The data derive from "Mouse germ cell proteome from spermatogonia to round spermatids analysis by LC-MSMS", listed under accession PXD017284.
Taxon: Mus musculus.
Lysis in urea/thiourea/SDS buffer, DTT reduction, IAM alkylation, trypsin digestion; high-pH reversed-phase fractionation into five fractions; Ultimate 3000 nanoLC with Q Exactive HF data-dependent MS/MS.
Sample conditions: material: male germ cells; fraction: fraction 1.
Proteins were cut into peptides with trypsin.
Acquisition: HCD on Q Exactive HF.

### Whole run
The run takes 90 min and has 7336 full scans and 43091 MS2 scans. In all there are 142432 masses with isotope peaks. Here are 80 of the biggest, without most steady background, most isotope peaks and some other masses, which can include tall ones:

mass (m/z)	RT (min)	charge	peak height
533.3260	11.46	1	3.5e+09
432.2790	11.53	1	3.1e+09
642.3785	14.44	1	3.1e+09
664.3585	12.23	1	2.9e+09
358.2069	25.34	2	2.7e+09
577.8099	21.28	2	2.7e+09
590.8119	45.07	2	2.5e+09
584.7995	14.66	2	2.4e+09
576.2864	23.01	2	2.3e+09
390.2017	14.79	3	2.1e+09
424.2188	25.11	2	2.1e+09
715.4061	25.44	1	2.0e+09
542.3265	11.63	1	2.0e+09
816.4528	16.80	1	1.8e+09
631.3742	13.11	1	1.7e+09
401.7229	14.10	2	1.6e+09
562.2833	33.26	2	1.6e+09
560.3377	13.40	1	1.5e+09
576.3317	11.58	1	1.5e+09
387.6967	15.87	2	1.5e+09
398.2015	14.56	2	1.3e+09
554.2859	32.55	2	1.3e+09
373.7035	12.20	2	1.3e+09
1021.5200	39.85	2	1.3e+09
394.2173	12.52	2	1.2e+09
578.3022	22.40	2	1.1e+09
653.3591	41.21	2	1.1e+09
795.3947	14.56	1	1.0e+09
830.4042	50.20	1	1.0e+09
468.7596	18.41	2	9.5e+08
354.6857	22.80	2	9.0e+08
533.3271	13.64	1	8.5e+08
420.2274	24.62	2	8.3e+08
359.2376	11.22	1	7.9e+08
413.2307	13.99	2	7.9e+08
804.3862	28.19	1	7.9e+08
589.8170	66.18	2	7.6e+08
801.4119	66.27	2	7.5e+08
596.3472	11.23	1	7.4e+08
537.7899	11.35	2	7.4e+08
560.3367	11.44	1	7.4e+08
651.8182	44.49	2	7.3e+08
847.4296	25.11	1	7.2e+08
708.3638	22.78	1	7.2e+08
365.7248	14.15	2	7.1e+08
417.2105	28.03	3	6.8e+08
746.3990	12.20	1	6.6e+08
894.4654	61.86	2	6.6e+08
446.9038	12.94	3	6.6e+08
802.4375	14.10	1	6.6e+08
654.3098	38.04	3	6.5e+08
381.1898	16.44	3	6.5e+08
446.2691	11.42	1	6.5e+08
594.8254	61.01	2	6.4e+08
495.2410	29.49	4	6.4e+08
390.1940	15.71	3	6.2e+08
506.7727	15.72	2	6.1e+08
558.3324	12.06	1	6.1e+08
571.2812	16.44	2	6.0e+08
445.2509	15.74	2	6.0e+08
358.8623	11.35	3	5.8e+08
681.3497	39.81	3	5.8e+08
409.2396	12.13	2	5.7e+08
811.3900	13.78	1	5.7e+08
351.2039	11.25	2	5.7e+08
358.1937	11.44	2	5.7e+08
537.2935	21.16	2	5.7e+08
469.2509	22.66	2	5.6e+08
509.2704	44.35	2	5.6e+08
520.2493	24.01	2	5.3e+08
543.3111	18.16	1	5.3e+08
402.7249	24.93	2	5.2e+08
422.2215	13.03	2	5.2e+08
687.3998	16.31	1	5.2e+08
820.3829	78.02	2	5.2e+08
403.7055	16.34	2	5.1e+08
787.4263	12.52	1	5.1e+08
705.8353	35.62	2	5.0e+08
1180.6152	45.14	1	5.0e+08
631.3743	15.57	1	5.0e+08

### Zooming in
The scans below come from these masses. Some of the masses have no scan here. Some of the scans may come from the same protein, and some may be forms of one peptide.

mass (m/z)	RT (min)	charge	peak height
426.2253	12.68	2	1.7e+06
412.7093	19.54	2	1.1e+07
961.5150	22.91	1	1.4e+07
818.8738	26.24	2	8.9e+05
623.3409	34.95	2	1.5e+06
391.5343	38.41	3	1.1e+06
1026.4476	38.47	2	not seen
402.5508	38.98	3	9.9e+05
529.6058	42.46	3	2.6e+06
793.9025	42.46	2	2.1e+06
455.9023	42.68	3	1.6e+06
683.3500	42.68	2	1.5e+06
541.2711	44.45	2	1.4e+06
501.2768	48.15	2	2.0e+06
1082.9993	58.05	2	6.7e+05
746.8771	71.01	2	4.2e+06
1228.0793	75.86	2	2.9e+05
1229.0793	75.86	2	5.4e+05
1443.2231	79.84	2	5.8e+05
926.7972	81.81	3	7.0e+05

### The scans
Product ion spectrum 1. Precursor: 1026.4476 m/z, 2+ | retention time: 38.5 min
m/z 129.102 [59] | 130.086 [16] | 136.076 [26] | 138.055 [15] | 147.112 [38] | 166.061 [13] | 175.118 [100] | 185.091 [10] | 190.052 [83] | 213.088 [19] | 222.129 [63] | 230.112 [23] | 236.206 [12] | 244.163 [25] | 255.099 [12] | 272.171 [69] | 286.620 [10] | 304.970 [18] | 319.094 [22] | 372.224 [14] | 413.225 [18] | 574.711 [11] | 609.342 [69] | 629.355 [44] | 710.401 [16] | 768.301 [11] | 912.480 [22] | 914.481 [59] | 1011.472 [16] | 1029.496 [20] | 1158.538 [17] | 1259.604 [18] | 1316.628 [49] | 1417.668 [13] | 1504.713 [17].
Assignment: [+42.0106]-M[+15.9949]ETQSTGTEDGFTPVTHR
Estimated probability: 99%
Not ruled out: n/a
Fragment ions:
| m/z | ion |
|---|---|
| 175.118 | y1 |
| 413.225 | y3 |
| 609.342 | y5 |
| 710.401 | y6 |
| 914.481 | y8 |
| 1029.496 | y9 |
| 1158.538 | y10 |
| 1259.604 | y11 |
| 1316.628 | y12 |
| 1417.668 | y13 |
| 1504.713 | y14 |
| 190.052 | b1 |
| 319.094 | b2 |
| 255.099 | b2-64 |
| 230.112 | internal TQ |

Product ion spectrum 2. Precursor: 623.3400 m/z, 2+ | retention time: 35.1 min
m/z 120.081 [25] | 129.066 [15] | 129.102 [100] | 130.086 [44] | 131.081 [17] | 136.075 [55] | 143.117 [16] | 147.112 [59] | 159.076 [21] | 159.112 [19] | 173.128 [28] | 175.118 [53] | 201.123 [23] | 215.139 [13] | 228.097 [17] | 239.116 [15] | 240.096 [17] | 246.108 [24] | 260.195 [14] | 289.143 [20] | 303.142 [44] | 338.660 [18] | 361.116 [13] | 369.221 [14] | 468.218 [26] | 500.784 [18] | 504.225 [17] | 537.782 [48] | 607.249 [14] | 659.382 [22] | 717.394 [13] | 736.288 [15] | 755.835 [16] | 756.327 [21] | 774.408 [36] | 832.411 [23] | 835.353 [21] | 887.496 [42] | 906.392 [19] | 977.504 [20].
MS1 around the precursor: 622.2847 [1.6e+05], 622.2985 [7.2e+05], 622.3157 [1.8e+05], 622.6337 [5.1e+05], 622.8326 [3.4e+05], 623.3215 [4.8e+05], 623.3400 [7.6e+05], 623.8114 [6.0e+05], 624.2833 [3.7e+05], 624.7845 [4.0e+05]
Assignment: SASILDKEINR
Estimated probability: 99%
Not ruled out: n/a
Fragment ions:
| m/z | ion |
|---|---|
| 175.118 | y1 |
| 659.382 | y5 |
| 774.408 | y6 |
| 887.496 | y7 |
| 159.076 | b2 |
| 246.108 | b3 |
| 228.097 | b3-18 |
| 131.081 | a2 |

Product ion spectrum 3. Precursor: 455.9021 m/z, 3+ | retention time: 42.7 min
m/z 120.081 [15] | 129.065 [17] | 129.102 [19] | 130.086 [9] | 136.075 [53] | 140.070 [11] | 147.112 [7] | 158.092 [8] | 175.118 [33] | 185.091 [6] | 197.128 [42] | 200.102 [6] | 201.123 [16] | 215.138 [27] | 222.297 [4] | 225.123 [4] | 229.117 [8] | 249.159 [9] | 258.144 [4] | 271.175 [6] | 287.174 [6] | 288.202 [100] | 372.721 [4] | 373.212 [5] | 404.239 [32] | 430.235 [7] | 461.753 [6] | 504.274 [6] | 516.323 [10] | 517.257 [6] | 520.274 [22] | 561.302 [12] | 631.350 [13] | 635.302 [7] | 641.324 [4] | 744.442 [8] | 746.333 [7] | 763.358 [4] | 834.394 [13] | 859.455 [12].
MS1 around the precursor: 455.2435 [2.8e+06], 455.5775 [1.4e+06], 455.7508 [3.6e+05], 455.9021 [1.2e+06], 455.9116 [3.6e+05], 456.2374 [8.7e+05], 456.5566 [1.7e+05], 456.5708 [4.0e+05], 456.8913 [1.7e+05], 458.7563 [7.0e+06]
Assignment: ETYLDLDNKVR
Estimated probability: 99%
Not ruled out: n/a
Fragment ions:
| m/z | ion |
|---|---|
| 175.118 | y1 |
| 516.323 | y4 |
| 631.350 | y5 |
| 744.442 | y6 |
| 372.721 | y6^2+ |
| 859.455 | y7 |
| 430.235 | y7^2+ |
| 158.092 | y1-17 |
| 136.075 | immonium Y |

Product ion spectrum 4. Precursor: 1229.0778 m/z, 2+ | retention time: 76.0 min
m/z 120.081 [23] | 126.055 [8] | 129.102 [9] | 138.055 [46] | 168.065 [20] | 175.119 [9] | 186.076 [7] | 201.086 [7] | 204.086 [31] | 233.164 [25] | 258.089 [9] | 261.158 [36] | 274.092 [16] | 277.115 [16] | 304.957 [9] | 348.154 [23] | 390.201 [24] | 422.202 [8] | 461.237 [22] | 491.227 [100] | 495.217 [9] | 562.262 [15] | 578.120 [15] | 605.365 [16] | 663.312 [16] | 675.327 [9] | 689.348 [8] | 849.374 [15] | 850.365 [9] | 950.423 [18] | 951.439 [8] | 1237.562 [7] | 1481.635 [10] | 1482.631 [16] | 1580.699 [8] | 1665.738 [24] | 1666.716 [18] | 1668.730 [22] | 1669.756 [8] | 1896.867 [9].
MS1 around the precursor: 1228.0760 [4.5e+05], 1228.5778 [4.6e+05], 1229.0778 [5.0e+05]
Assignment: LFEAVDLSVDESSLTGETAPC[+57.0215]SK via the M+2 peak
Estimated probability: 99%
Not ruled out: n/a
Fragment ions:
| m/z | ion |
|---|---|
| 491.227 | y4 |
| 562.262 | y5 |
| 663.312 | y6 |
| 849.374 | y8 |
| 950.423 | y9 |
| 1237.562 | y12 |
| 1481.635 | y14 |
| 1580.699 | y15 |
| 261.158 | b2 |
| 390.201 | b3 |
| 461.237 | b4 |
| 675.327 | b6 |
| 129.102 | y1-18 |
| 233.164 | a2 |
| 201.086 | internal EA |
| 258.089 | internal PC[+57.0215] |
| 277.115 | internal FE |
| 348.154 | internal FEA |
| 120.081 | immonium F |
| 1482.631 | y14 isotope |

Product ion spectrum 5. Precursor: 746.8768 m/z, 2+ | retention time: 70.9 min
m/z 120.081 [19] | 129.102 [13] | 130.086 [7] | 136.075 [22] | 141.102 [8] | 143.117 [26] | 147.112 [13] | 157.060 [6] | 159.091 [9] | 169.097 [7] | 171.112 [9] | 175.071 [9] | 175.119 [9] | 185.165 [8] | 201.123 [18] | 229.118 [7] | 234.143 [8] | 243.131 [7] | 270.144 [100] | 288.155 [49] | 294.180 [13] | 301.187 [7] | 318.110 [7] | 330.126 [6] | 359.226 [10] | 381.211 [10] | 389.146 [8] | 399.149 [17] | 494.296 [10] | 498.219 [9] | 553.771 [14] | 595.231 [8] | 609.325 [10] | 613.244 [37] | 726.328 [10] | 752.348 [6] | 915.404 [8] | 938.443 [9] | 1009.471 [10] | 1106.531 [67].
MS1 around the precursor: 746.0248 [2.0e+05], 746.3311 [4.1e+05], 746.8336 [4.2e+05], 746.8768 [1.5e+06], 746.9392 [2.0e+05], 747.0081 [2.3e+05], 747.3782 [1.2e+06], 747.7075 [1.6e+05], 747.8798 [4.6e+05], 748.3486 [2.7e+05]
Assignment: SSLVPADDVDIFSK
Estimated probability: 99%
Not ruled out: n/a
Fragment ions:
| m/z | ion |
|---|---|
| 147.112 | y1 |
| 234.143 | y2 |
| 381.211 | y3 |
| 494.296 | y4 |
| 609.325 | y5 |
| 938.443 | y8 |
| 1009.471 | y9 |
| 1106.531 | y10 |
| 553.771 | y10^2+ |
| 175.071 | b2 |
| 288.155 | b3 |
| 129.102 | y1-18 |
| 130.086 | y1-17 |
| 157.060 | b2-18 |
| 270.144 | b3-18 |
| 141.102 | internal PA-28 |
| 169.097 | internal PA |
| 201.123 | internal SL |
| 229.118 | internal DI |
| 330.126 | internal DDV |
| 399.149 | internal PADD |
| 498.219 | internal PADDV |
| 613.244 | internal PADDVD |
| 120.081 | immonium F |

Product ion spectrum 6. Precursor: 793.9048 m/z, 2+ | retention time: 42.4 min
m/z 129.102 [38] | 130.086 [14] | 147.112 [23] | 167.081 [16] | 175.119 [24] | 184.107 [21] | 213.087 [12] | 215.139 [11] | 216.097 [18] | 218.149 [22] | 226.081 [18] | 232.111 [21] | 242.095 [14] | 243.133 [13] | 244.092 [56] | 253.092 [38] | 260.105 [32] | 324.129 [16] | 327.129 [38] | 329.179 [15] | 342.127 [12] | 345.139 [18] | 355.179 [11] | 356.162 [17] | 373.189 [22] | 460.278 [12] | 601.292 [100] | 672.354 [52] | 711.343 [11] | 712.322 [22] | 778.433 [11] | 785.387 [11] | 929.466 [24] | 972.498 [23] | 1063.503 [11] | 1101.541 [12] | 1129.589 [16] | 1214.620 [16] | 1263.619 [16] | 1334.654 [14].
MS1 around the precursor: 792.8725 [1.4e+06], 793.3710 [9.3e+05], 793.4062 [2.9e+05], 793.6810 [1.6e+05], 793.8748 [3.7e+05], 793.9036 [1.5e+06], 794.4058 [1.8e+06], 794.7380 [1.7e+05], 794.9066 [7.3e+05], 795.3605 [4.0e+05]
Assignment: QMILEGKDPDLEAK
Estimated probability: 90%
Not ruled out: n/a
Fragment ions:
| m/z | ion |
|---|---|
| 147.112 | y1 |
| 218.149 | y2 |
| 460.278 | y4 |
| 672.354 | y6 |
| 972.498 | y9 |
| 1101.541 | y10 |
| 1214.620 | y11 |
| 260.105 | b2 |
| 373.189 | b3 |
| 129.102 | y1-18 |
| 130.086 | y1-17 |
| 329.179 | y3-18 |
| 242.095 | b2-18 |
| 355.179 | b3-18 |
| 356.162 | b3-17 |
| 232.111 | a2 |
| 785.387 | p-17^2+ |

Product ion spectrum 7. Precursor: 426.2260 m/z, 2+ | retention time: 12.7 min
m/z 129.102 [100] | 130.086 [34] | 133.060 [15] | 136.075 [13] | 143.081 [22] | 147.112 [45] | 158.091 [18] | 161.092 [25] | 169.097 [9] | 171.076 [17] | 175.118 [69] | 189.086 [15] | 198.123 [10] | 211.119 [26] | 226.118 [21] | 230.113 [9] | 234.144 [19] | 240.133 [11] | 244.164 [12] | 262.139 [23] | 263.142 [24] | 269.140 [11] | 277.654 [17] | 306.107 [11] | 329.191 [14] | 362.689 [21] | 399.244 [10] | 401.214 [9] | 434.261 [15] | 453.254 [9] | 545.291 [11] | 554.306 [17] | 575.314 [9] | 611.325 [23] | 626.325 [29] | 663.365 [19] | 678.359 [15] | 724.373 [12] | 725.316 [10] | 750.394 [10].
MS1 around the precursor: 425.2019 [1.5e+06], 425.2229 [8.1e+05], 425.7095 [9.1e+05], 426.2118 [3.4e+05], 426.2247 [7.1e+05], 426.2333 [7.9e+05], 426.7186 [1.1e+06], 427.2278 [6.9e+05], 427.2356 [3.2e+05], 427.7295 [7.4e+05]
Assignment: TSTQSLSK
Estimated probability: 99%
Not ruled out: n/a
Fragment ions:
| m/z | ion |
|---|---|
| 147.112 | y1 |
| 234.144 | y2 |
| 434.261 | y4 |
| 663.365 | y6 |
| 750.394 | y7 |
| 189.086 | b2 |
| 129.102 | y1-18 |
| 130.086 | y1-17 |
| 545.291 | y5-17 |
| 171.076 | b2-18 |
| 161.092 | a2 |
| 262.139 | a3 |

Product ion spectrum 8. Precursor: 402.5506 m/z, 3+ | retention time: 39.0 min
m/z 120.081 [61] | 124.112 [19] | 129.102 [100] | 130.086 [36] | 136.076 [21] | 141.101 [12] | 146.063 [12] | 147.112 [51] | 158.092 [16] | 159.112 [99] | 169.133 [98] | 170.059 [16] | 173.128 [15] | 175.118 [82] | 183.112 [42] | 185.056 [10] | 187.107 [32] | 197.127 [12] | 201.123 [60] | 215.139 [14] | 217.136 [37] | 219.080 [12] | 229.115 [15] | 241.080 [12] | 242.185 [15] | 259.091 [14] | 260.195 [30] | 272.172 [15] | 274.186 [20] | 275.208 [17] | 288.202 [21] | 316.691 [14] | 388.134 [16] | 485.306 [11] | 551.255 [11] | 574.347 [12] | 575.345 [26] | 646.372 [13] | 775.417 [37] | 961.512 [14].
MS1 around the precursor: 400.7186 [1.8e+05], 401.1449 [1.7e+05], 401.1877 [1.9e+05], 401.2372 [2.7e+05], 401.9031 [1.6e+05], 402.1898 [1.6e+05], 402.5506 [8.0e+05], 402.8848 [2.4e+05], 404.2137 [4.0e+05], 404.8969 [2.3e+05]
Assignment: LMSVEEELKK
Estimated probability: 95%
Not ruled out: n/a
Fragment ions:
| m/z | ion |
|---|---|
| 147.112 | y1 |
| 275.208 | y2 |
| 646.372 | y5 |
| 775.417 | y6 |
| 961.512 | y8 |
| 129.102 | y1-18 |
| 130.086 | y1-17 |
| 217.136 | a2 |

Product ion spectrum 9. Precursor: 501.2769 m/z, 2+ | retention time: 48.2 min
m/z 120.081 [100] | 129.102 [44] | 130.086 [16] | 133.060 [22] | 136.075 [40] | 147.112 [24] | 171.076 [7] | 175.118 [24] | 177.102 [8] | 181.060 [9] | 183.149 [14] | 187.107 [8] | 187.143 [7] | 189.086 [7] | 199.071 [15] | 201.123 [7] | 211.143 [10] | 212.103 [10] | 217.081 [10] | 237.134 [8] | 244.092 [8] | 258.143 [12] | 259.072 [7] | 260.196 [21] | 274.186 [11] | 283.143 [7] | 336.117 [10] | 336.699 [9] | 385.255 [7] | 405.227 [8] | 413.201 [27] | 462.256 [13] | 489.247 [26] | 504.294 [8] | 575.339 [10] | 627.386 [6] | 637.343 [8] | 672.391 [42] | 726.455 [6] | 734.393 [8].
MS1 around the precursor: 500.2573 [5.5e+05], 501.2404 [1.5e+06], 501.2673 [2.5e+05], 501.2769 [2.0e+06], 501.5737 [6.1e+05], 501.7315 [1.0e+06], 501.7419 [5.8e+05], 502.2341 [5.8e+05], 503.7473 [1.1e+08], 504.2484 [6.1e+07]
Assignment: ESIPLSDLK
Estimated probability: 99%
Not ruled out: n/a
Fragment ions:
| m/z | ion |
|---|---|
| 147.112 | y1 |
| 260.196 | y2 |
| 462.256 | y4 |
| 575.339 | y5 |
| 672.391 | y6 |
| 336.699 | y6^2+ |
| 217.081 | b2 |
| 129.102 | y1-18 |
| 130.086 | y1-17 |
| 199.071 | b2-18 |
| 189.086 | a2 |
| 413.201 | internal PLSD |

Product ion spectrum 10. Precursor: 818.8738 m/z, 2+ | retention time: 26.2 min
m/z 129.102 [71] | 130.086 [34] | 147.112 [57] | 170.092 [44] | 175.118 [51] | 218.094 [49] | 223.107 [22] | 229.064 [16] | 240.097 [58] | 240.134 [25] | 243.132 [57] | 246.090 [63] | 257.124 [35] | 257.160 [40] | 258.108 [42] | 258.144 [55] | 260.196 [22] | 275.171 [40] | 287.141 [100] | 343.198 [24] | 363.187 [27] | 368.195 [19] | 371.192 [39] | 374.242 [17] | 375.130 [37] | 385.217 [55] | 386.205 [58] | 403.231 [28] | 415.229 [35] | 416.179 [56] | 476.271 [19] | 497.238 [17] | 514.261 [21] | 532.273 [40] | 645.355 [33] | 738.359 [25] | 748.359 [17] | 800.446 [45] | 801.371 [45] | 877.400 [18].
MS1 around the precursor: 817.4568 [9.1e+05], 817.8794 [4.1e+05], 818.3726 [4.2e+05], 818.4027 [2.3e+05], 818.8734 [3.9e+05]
Assignment: NMEQQKENMENLK via the M+1 peak
Estimated probability: 99%
Not ruled out: n/a
Fragment ions:
| m/z | ion |
|---|---|
| 147.112 | y1 |
| 260.196 | y2 |
| 374.242 | y3 |
| 748.359 | y6 |
| 877.400 | y7 |
| 246.090 | b2 |
| 375.130 | b3 |
| 129.102 | y1-18 |
| 130.086 | y1-17 |
| 229.064 | b2-17 |
| 218.094 | a2 |
| 385.217 | internal QQK |
| 386.205 | internal QKE |
| 514.261 | internal EQQK |

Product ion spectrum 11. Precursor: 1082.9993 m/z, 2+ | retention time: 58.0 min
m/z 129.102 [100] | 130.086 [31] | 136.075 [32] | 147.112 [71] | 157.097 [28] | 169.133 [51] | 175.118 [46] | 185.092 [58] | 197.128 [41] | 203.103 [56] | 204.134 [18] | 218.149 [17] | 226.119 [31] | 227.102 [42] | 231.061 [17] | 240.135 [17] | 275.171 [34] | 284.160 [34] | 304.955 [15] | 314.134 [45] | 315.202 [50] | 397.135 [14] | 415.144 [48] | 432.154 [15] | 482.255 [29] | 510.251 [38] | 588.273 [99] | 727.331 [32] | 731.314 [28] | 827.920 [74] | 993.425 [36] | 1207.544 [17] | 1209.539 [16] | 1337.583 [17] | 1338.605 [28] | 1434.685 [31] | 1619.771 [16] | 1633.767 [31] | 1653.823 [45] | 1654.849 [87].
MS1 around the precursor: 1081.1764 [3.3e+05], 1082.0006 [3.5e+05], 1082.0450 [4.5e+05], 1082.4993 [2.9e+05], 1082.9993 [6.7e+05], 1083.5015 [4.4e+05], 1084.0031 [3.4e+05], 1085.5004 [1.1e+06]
Assignment: DDTTLNALNTLHESSYDAGK
Estimated probability: 90%
Not ruled out: n/a
Fragment ions:
| m/z | ion |
|---|---|
| 147.112 | y1 |
| 204.134 | y2 |
| 275.171 | y3 |
| 727.331 | y7 |
| 993.425 | y9 |
| 1434.685 | y13 |
| 1619.771 | y15 |
| 231.061 | b2 |
| 731.314 | b7 |
| 129.102 | y1-18 |
| 130.086 | y1-17 |
| 415.144 | b4-18 |
| 136.075 | immonium Y |

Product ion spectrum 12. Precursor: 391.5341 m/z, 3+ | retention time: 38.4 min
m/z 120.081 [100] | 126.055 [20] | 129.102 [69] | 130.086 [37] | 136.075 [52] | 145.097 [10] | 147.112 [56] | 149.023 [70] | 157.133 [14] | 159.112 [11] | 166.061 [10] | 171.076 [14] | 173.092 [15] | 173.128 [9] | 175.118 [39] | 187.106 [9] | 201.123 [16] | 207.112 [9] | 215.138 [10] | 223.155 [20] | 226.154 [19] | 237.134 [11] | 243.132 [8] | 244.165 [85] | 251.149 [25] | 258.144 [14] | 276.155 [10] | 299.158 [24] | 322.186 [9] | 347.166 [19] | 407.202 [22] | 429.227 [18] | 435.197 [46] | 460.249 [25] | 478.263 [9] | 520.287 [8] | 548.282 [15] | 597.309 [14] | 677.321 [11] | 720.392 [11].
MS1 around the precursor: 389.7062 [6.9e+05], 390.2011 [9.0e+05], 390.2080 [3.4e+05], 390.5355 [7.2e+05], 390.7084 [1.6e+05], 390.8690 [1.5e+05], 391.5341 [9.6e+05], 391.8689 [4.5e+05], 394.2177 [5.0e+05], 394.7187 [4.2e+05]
Assignment: ESVHLESFPK
Estimated probability: 99%
Not ruled out: n/a
Fragment ions:
| m/z | ion |
|---|---|
| 147.112 | y1 |
| 244.165 | y2 |
| 478.263 | y4 |
| 720.392 | y6 |
| 429.227 | y7^2+ |
| 129.102 | y1-18 |
| 130.086 | y1-17 |
| 226.154 | y2-18 |
| 460.249 | y4-18 |
| 435.197 | b4-18 |
| 548.282 | b5-18 |
| 677.321 | b6-18 |
| 159.112 | internal SV-28 |
| 187.106 | internal SV |
| 215.138 | internal LE-28 |
| 223.155 | internal HL-28 |
| 237.134 | internal VH |
| 243.132 | internal LE |
| 251.149 | internal HL |
| 120.081 | immonium F |

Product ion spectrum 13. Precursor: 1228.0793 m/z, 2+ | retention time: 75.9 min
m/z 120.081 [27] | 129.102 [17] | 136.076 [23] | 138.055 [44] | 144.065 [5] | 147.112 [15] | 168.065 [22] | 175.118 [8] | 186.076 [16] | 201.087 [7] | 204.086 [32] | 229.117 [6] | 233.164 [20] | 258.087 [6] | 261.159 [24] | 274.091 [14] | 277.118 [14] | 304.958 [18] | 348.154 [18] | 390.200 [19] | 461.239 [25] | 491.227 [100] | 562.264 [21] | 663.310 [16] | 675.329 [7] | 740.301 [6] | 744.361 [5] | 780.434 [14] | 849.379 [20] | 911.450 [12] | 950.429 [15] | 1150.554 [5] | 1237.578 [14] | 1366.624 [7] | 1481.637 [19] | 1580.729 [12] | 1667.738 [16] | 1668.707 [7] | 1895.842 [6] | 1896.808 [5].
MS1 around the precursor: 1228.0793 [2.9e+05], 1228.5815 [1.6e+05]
Assignment: LFEAVDLSVDESSLTGETAPC[+57.0215]SK
Estimated probability: 99%
Not ruled out: n/a
Fragment ions:
| m/z | ion |
|---|---|
| 147.112 | y1 |
| 491.227 | y4 |
| 562.264 | y5 |
| 663.310 | y6 |
| 849.379 | y8 |
| 950.429 | y9 |
| 1150.554 | y11 |
| 1237.578 | y12 |
| 1366.624 | y13 |
| 1481.637 | y14 |
| 1580.729 | y15 |
| 1667.738 | y16 |
| 1895.842 | y18 |
| 261.159 | b2 |
| 390.200 | b3 |
| 461.239 | b4 |
| 675.329 | b6 |
| 129.102 | y1-18 |
| 233.164 | a2 |
| 201.087 | internal EA |
| 229.117 | internal DL |
| 277.118 | internal FE |
| 348.154 | internal FEA |
| 120.081 | immonium F |

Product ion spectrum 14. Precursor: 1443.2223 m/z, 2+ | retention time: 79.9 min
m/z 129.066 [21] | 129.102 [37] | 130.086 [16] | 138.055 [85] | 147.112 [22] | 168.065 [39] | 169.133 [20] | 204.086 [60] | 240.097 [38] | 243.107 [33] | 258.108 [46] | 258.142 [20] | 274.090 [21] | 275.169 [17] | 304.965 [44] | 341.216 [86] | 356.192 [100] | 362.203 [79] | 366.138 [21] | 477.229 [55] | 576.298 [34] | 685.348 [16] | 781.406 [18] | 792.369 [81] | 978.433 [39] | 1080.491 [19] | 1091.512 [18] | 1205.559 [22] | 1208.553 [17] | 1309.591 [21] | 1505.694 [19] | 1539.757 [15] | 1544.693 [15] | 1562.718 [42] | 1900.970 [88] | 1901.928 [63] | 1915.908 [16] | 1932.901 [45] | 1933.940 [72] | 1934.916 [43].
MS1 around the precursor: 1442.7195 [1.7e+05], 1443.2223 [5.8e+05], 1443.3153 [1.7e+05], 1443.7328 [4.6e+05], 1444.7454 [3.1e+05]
Assignment: INQLSELADPLKDELNLADSEVDSQK via the M+1 peak
Estimated probability: 99%
Not ruled out: n/a
Fragment ions:
| m/z | ion |
|---|---|
| 147.112 | y1 |
| 275.169 | y2 |
| 362.203 | y3 |
| 477.229 | y4 |
| 576.298 | y5 |
| 792.369 | y7 |
| 978.433 | y9 |
| 1091.512 | y10 |
| 1205.559 | y11 |
| 1562.718 | y14 |
| 356.192 | b3 |
| 685.348 | b6 |
| 129.102 | y1-18 |
| 130.086 | y1-17 |
| 258.142 | y2-17 |
| 1544.693 | y14-18 |
| 781.406 | b7-17 |
| 243.107 | internal NQ |
| 341.216 | internal LNL |

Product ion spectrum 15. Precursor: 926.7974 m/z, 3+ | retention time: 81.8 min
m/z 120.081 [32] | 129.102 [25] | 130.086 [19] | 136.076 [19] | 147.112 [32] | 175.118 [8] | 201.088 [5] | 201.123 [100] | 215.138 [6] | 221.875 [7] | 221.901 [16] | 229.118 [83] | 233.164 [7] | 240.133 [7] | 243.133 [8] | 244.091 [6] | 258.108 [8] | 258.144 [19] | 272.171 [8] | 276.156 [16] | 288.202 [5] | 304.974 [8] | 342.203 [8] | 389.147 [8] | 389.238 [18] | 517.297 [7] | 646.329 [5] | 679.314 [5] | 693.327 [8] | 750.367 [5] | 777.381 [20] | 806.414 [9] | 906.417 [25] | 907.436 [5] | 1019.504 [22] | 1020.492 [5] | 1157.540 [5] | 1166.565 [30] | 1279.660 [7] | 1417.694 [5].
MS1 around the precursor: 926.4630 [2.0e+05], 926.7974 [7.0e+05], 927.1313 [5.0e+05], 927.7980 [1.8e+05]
Assignment: DLLDQEKEREELLFLEMEQLEK via the M+1 peak
Estimated probability: 99%
Not ruled out: n/a
Fragment ions:
| m/z | ion |
|---|---|
| 147.112 | y1 |
| 276.156 | y2 |
| 389.238 | y3 |
| 517.297 | y4 |
| 646.329 | y5 |
| 777.381 | y6 |
| 906.417 | y7 |
| 1019.504 | y8 |
| 1166.565 | y9 |
| 1279.660 | y10 |
| 229.118 | b2 |
| 342.203 | b3 |
| 693.327 | b11^2+ |
| 806.414 | b13^2+ |
| 129.102 | y1-18 |
| 130.086 | y1-17 |
| 258.144 | y2-18 |
| 201.123 | a2 |
| 215.138 | internal EL-28 |
| 243.133 | internal EL |
| 244.091 | internal DQ |
| 258.108 | internal QE |
| 389.147 | internal MEQ |
| 120.081 | immonium F |

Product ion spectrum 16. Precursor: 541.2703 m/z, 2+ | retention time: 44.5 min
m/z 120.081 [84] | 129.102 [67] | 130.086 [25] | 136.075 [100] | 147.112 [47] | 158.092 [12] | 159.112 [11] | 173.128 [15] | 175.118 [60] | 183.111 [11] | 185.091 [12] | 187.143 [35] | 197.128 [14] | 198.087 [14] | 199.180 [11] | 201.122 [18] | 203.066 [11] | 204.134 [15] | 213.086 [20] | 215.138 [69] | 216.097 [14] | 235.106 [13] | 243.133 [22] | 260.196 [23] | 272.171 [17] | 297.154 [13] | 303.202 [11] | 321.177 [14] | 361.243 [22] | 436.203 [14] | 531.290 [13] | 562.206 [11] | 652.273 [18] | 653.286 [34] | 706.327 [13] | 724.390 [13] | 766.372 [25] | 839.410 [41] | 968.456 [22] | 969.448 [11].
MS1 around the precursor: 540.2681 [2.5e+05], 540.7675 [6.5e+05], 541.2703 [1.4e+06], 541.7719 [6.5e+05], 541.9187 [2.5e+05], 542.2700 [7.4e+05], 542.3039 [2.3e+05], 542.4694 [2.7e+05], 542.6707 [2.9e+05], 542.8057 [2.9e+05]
Assignment: LEDSFETLK
Estimated probability: 99%
Not ruled out: n/a
Fragment ions:
| m/z | ion |
|---|---|
| 147.112 | y1 |
| 260.196 | y2 |
| 361.243 | y3 |
| 724.390 | y6 |
| 839.410 | y7 |
| 968.456 | y8 |
| 243.133 | b2 |
| 129.102 | y1-18 |
| 130.086 | y1-17 |
| 215.138 | a2 |
| 120.081 | immonium F |

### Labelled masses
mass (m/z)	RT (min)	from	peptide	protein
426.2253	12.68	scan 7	TSTQSLSK	Ppp4r4
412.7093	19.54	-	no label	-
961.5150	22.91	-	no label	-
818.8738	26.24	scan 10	NMEQQKENMENLK via the M+1 peak	Smc6
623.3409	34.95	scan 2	SASILDKEINR	Smc6
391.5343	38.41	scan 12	ESVHLESFPK	Sin3a
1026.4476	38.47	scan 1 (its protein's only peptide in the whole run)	[+42.0106]-M[+15.9949]ETQSTGTEDGFTPVTHR	Pno1 (rests on one peptide)
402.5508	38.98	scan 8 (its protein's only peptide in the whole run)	LMSVEEELKK	Dab2ip (rests on one peptide)
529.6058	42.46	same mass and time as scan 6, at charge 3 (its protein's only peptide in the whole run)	QMILEGKDPDLEAK	Ddx49 (rests on one peptide)
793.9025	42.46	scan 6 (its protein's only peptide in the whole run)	QMILEGKDPDLEAK	Ddx49 (rests on one peptide)
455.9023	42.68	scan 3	ETYLDLDNKVR	Smc6
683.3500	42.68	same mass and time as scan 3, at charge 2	ETYLDLDNKVR	Smc6
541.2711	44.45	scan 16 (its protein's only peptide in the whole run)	LEDSFETLK	Tmcc1 (rests on one peptide)
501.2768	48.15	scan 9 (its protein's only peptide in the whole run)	ESIPLSDLK	Tbck (rests on one peptide)
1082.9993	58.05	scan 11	DDTTLNALNTLHESSYDAGK	Rere
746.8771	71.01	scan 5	SSLVPADDVDIFSK	Uncharacterized protein FLJ45252 homolog (Q6PIU9)
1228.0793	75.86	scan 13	LFEAVDLSVDESSLTGETAPC[+57.0215]SK	Atp2c1
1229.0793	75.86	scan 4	LFEAVDLSVDESSLTGETAPC[+57.0215]SK via the M+2 peak	Atp2c1
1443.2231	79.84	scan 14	INQLSELADPLKDELNLADSEVDSQK via the M+1 peak	Smc6
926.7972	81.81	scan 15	DLLDQEKEREELLFLEMEQLEK via the M+1 peak	Ppp4r4

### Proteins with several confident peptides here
- Scans 2, 3, 10 and 14: 4 peptides of Structural maintenance of chromosomes protein 6 (Smc6, Q924W5). These scans cover residues 764-776, 793-818, 869-879 and 906-916 of its 1097 residues.
- Scans 7 and 15: 2 peptides of Serine/threonine-protein phosphatase 4 regulatory subunit 4 (Ppp4r4, Q8C0Y0). These scans cover residues 695-716 and 740-747 of its 875 residues.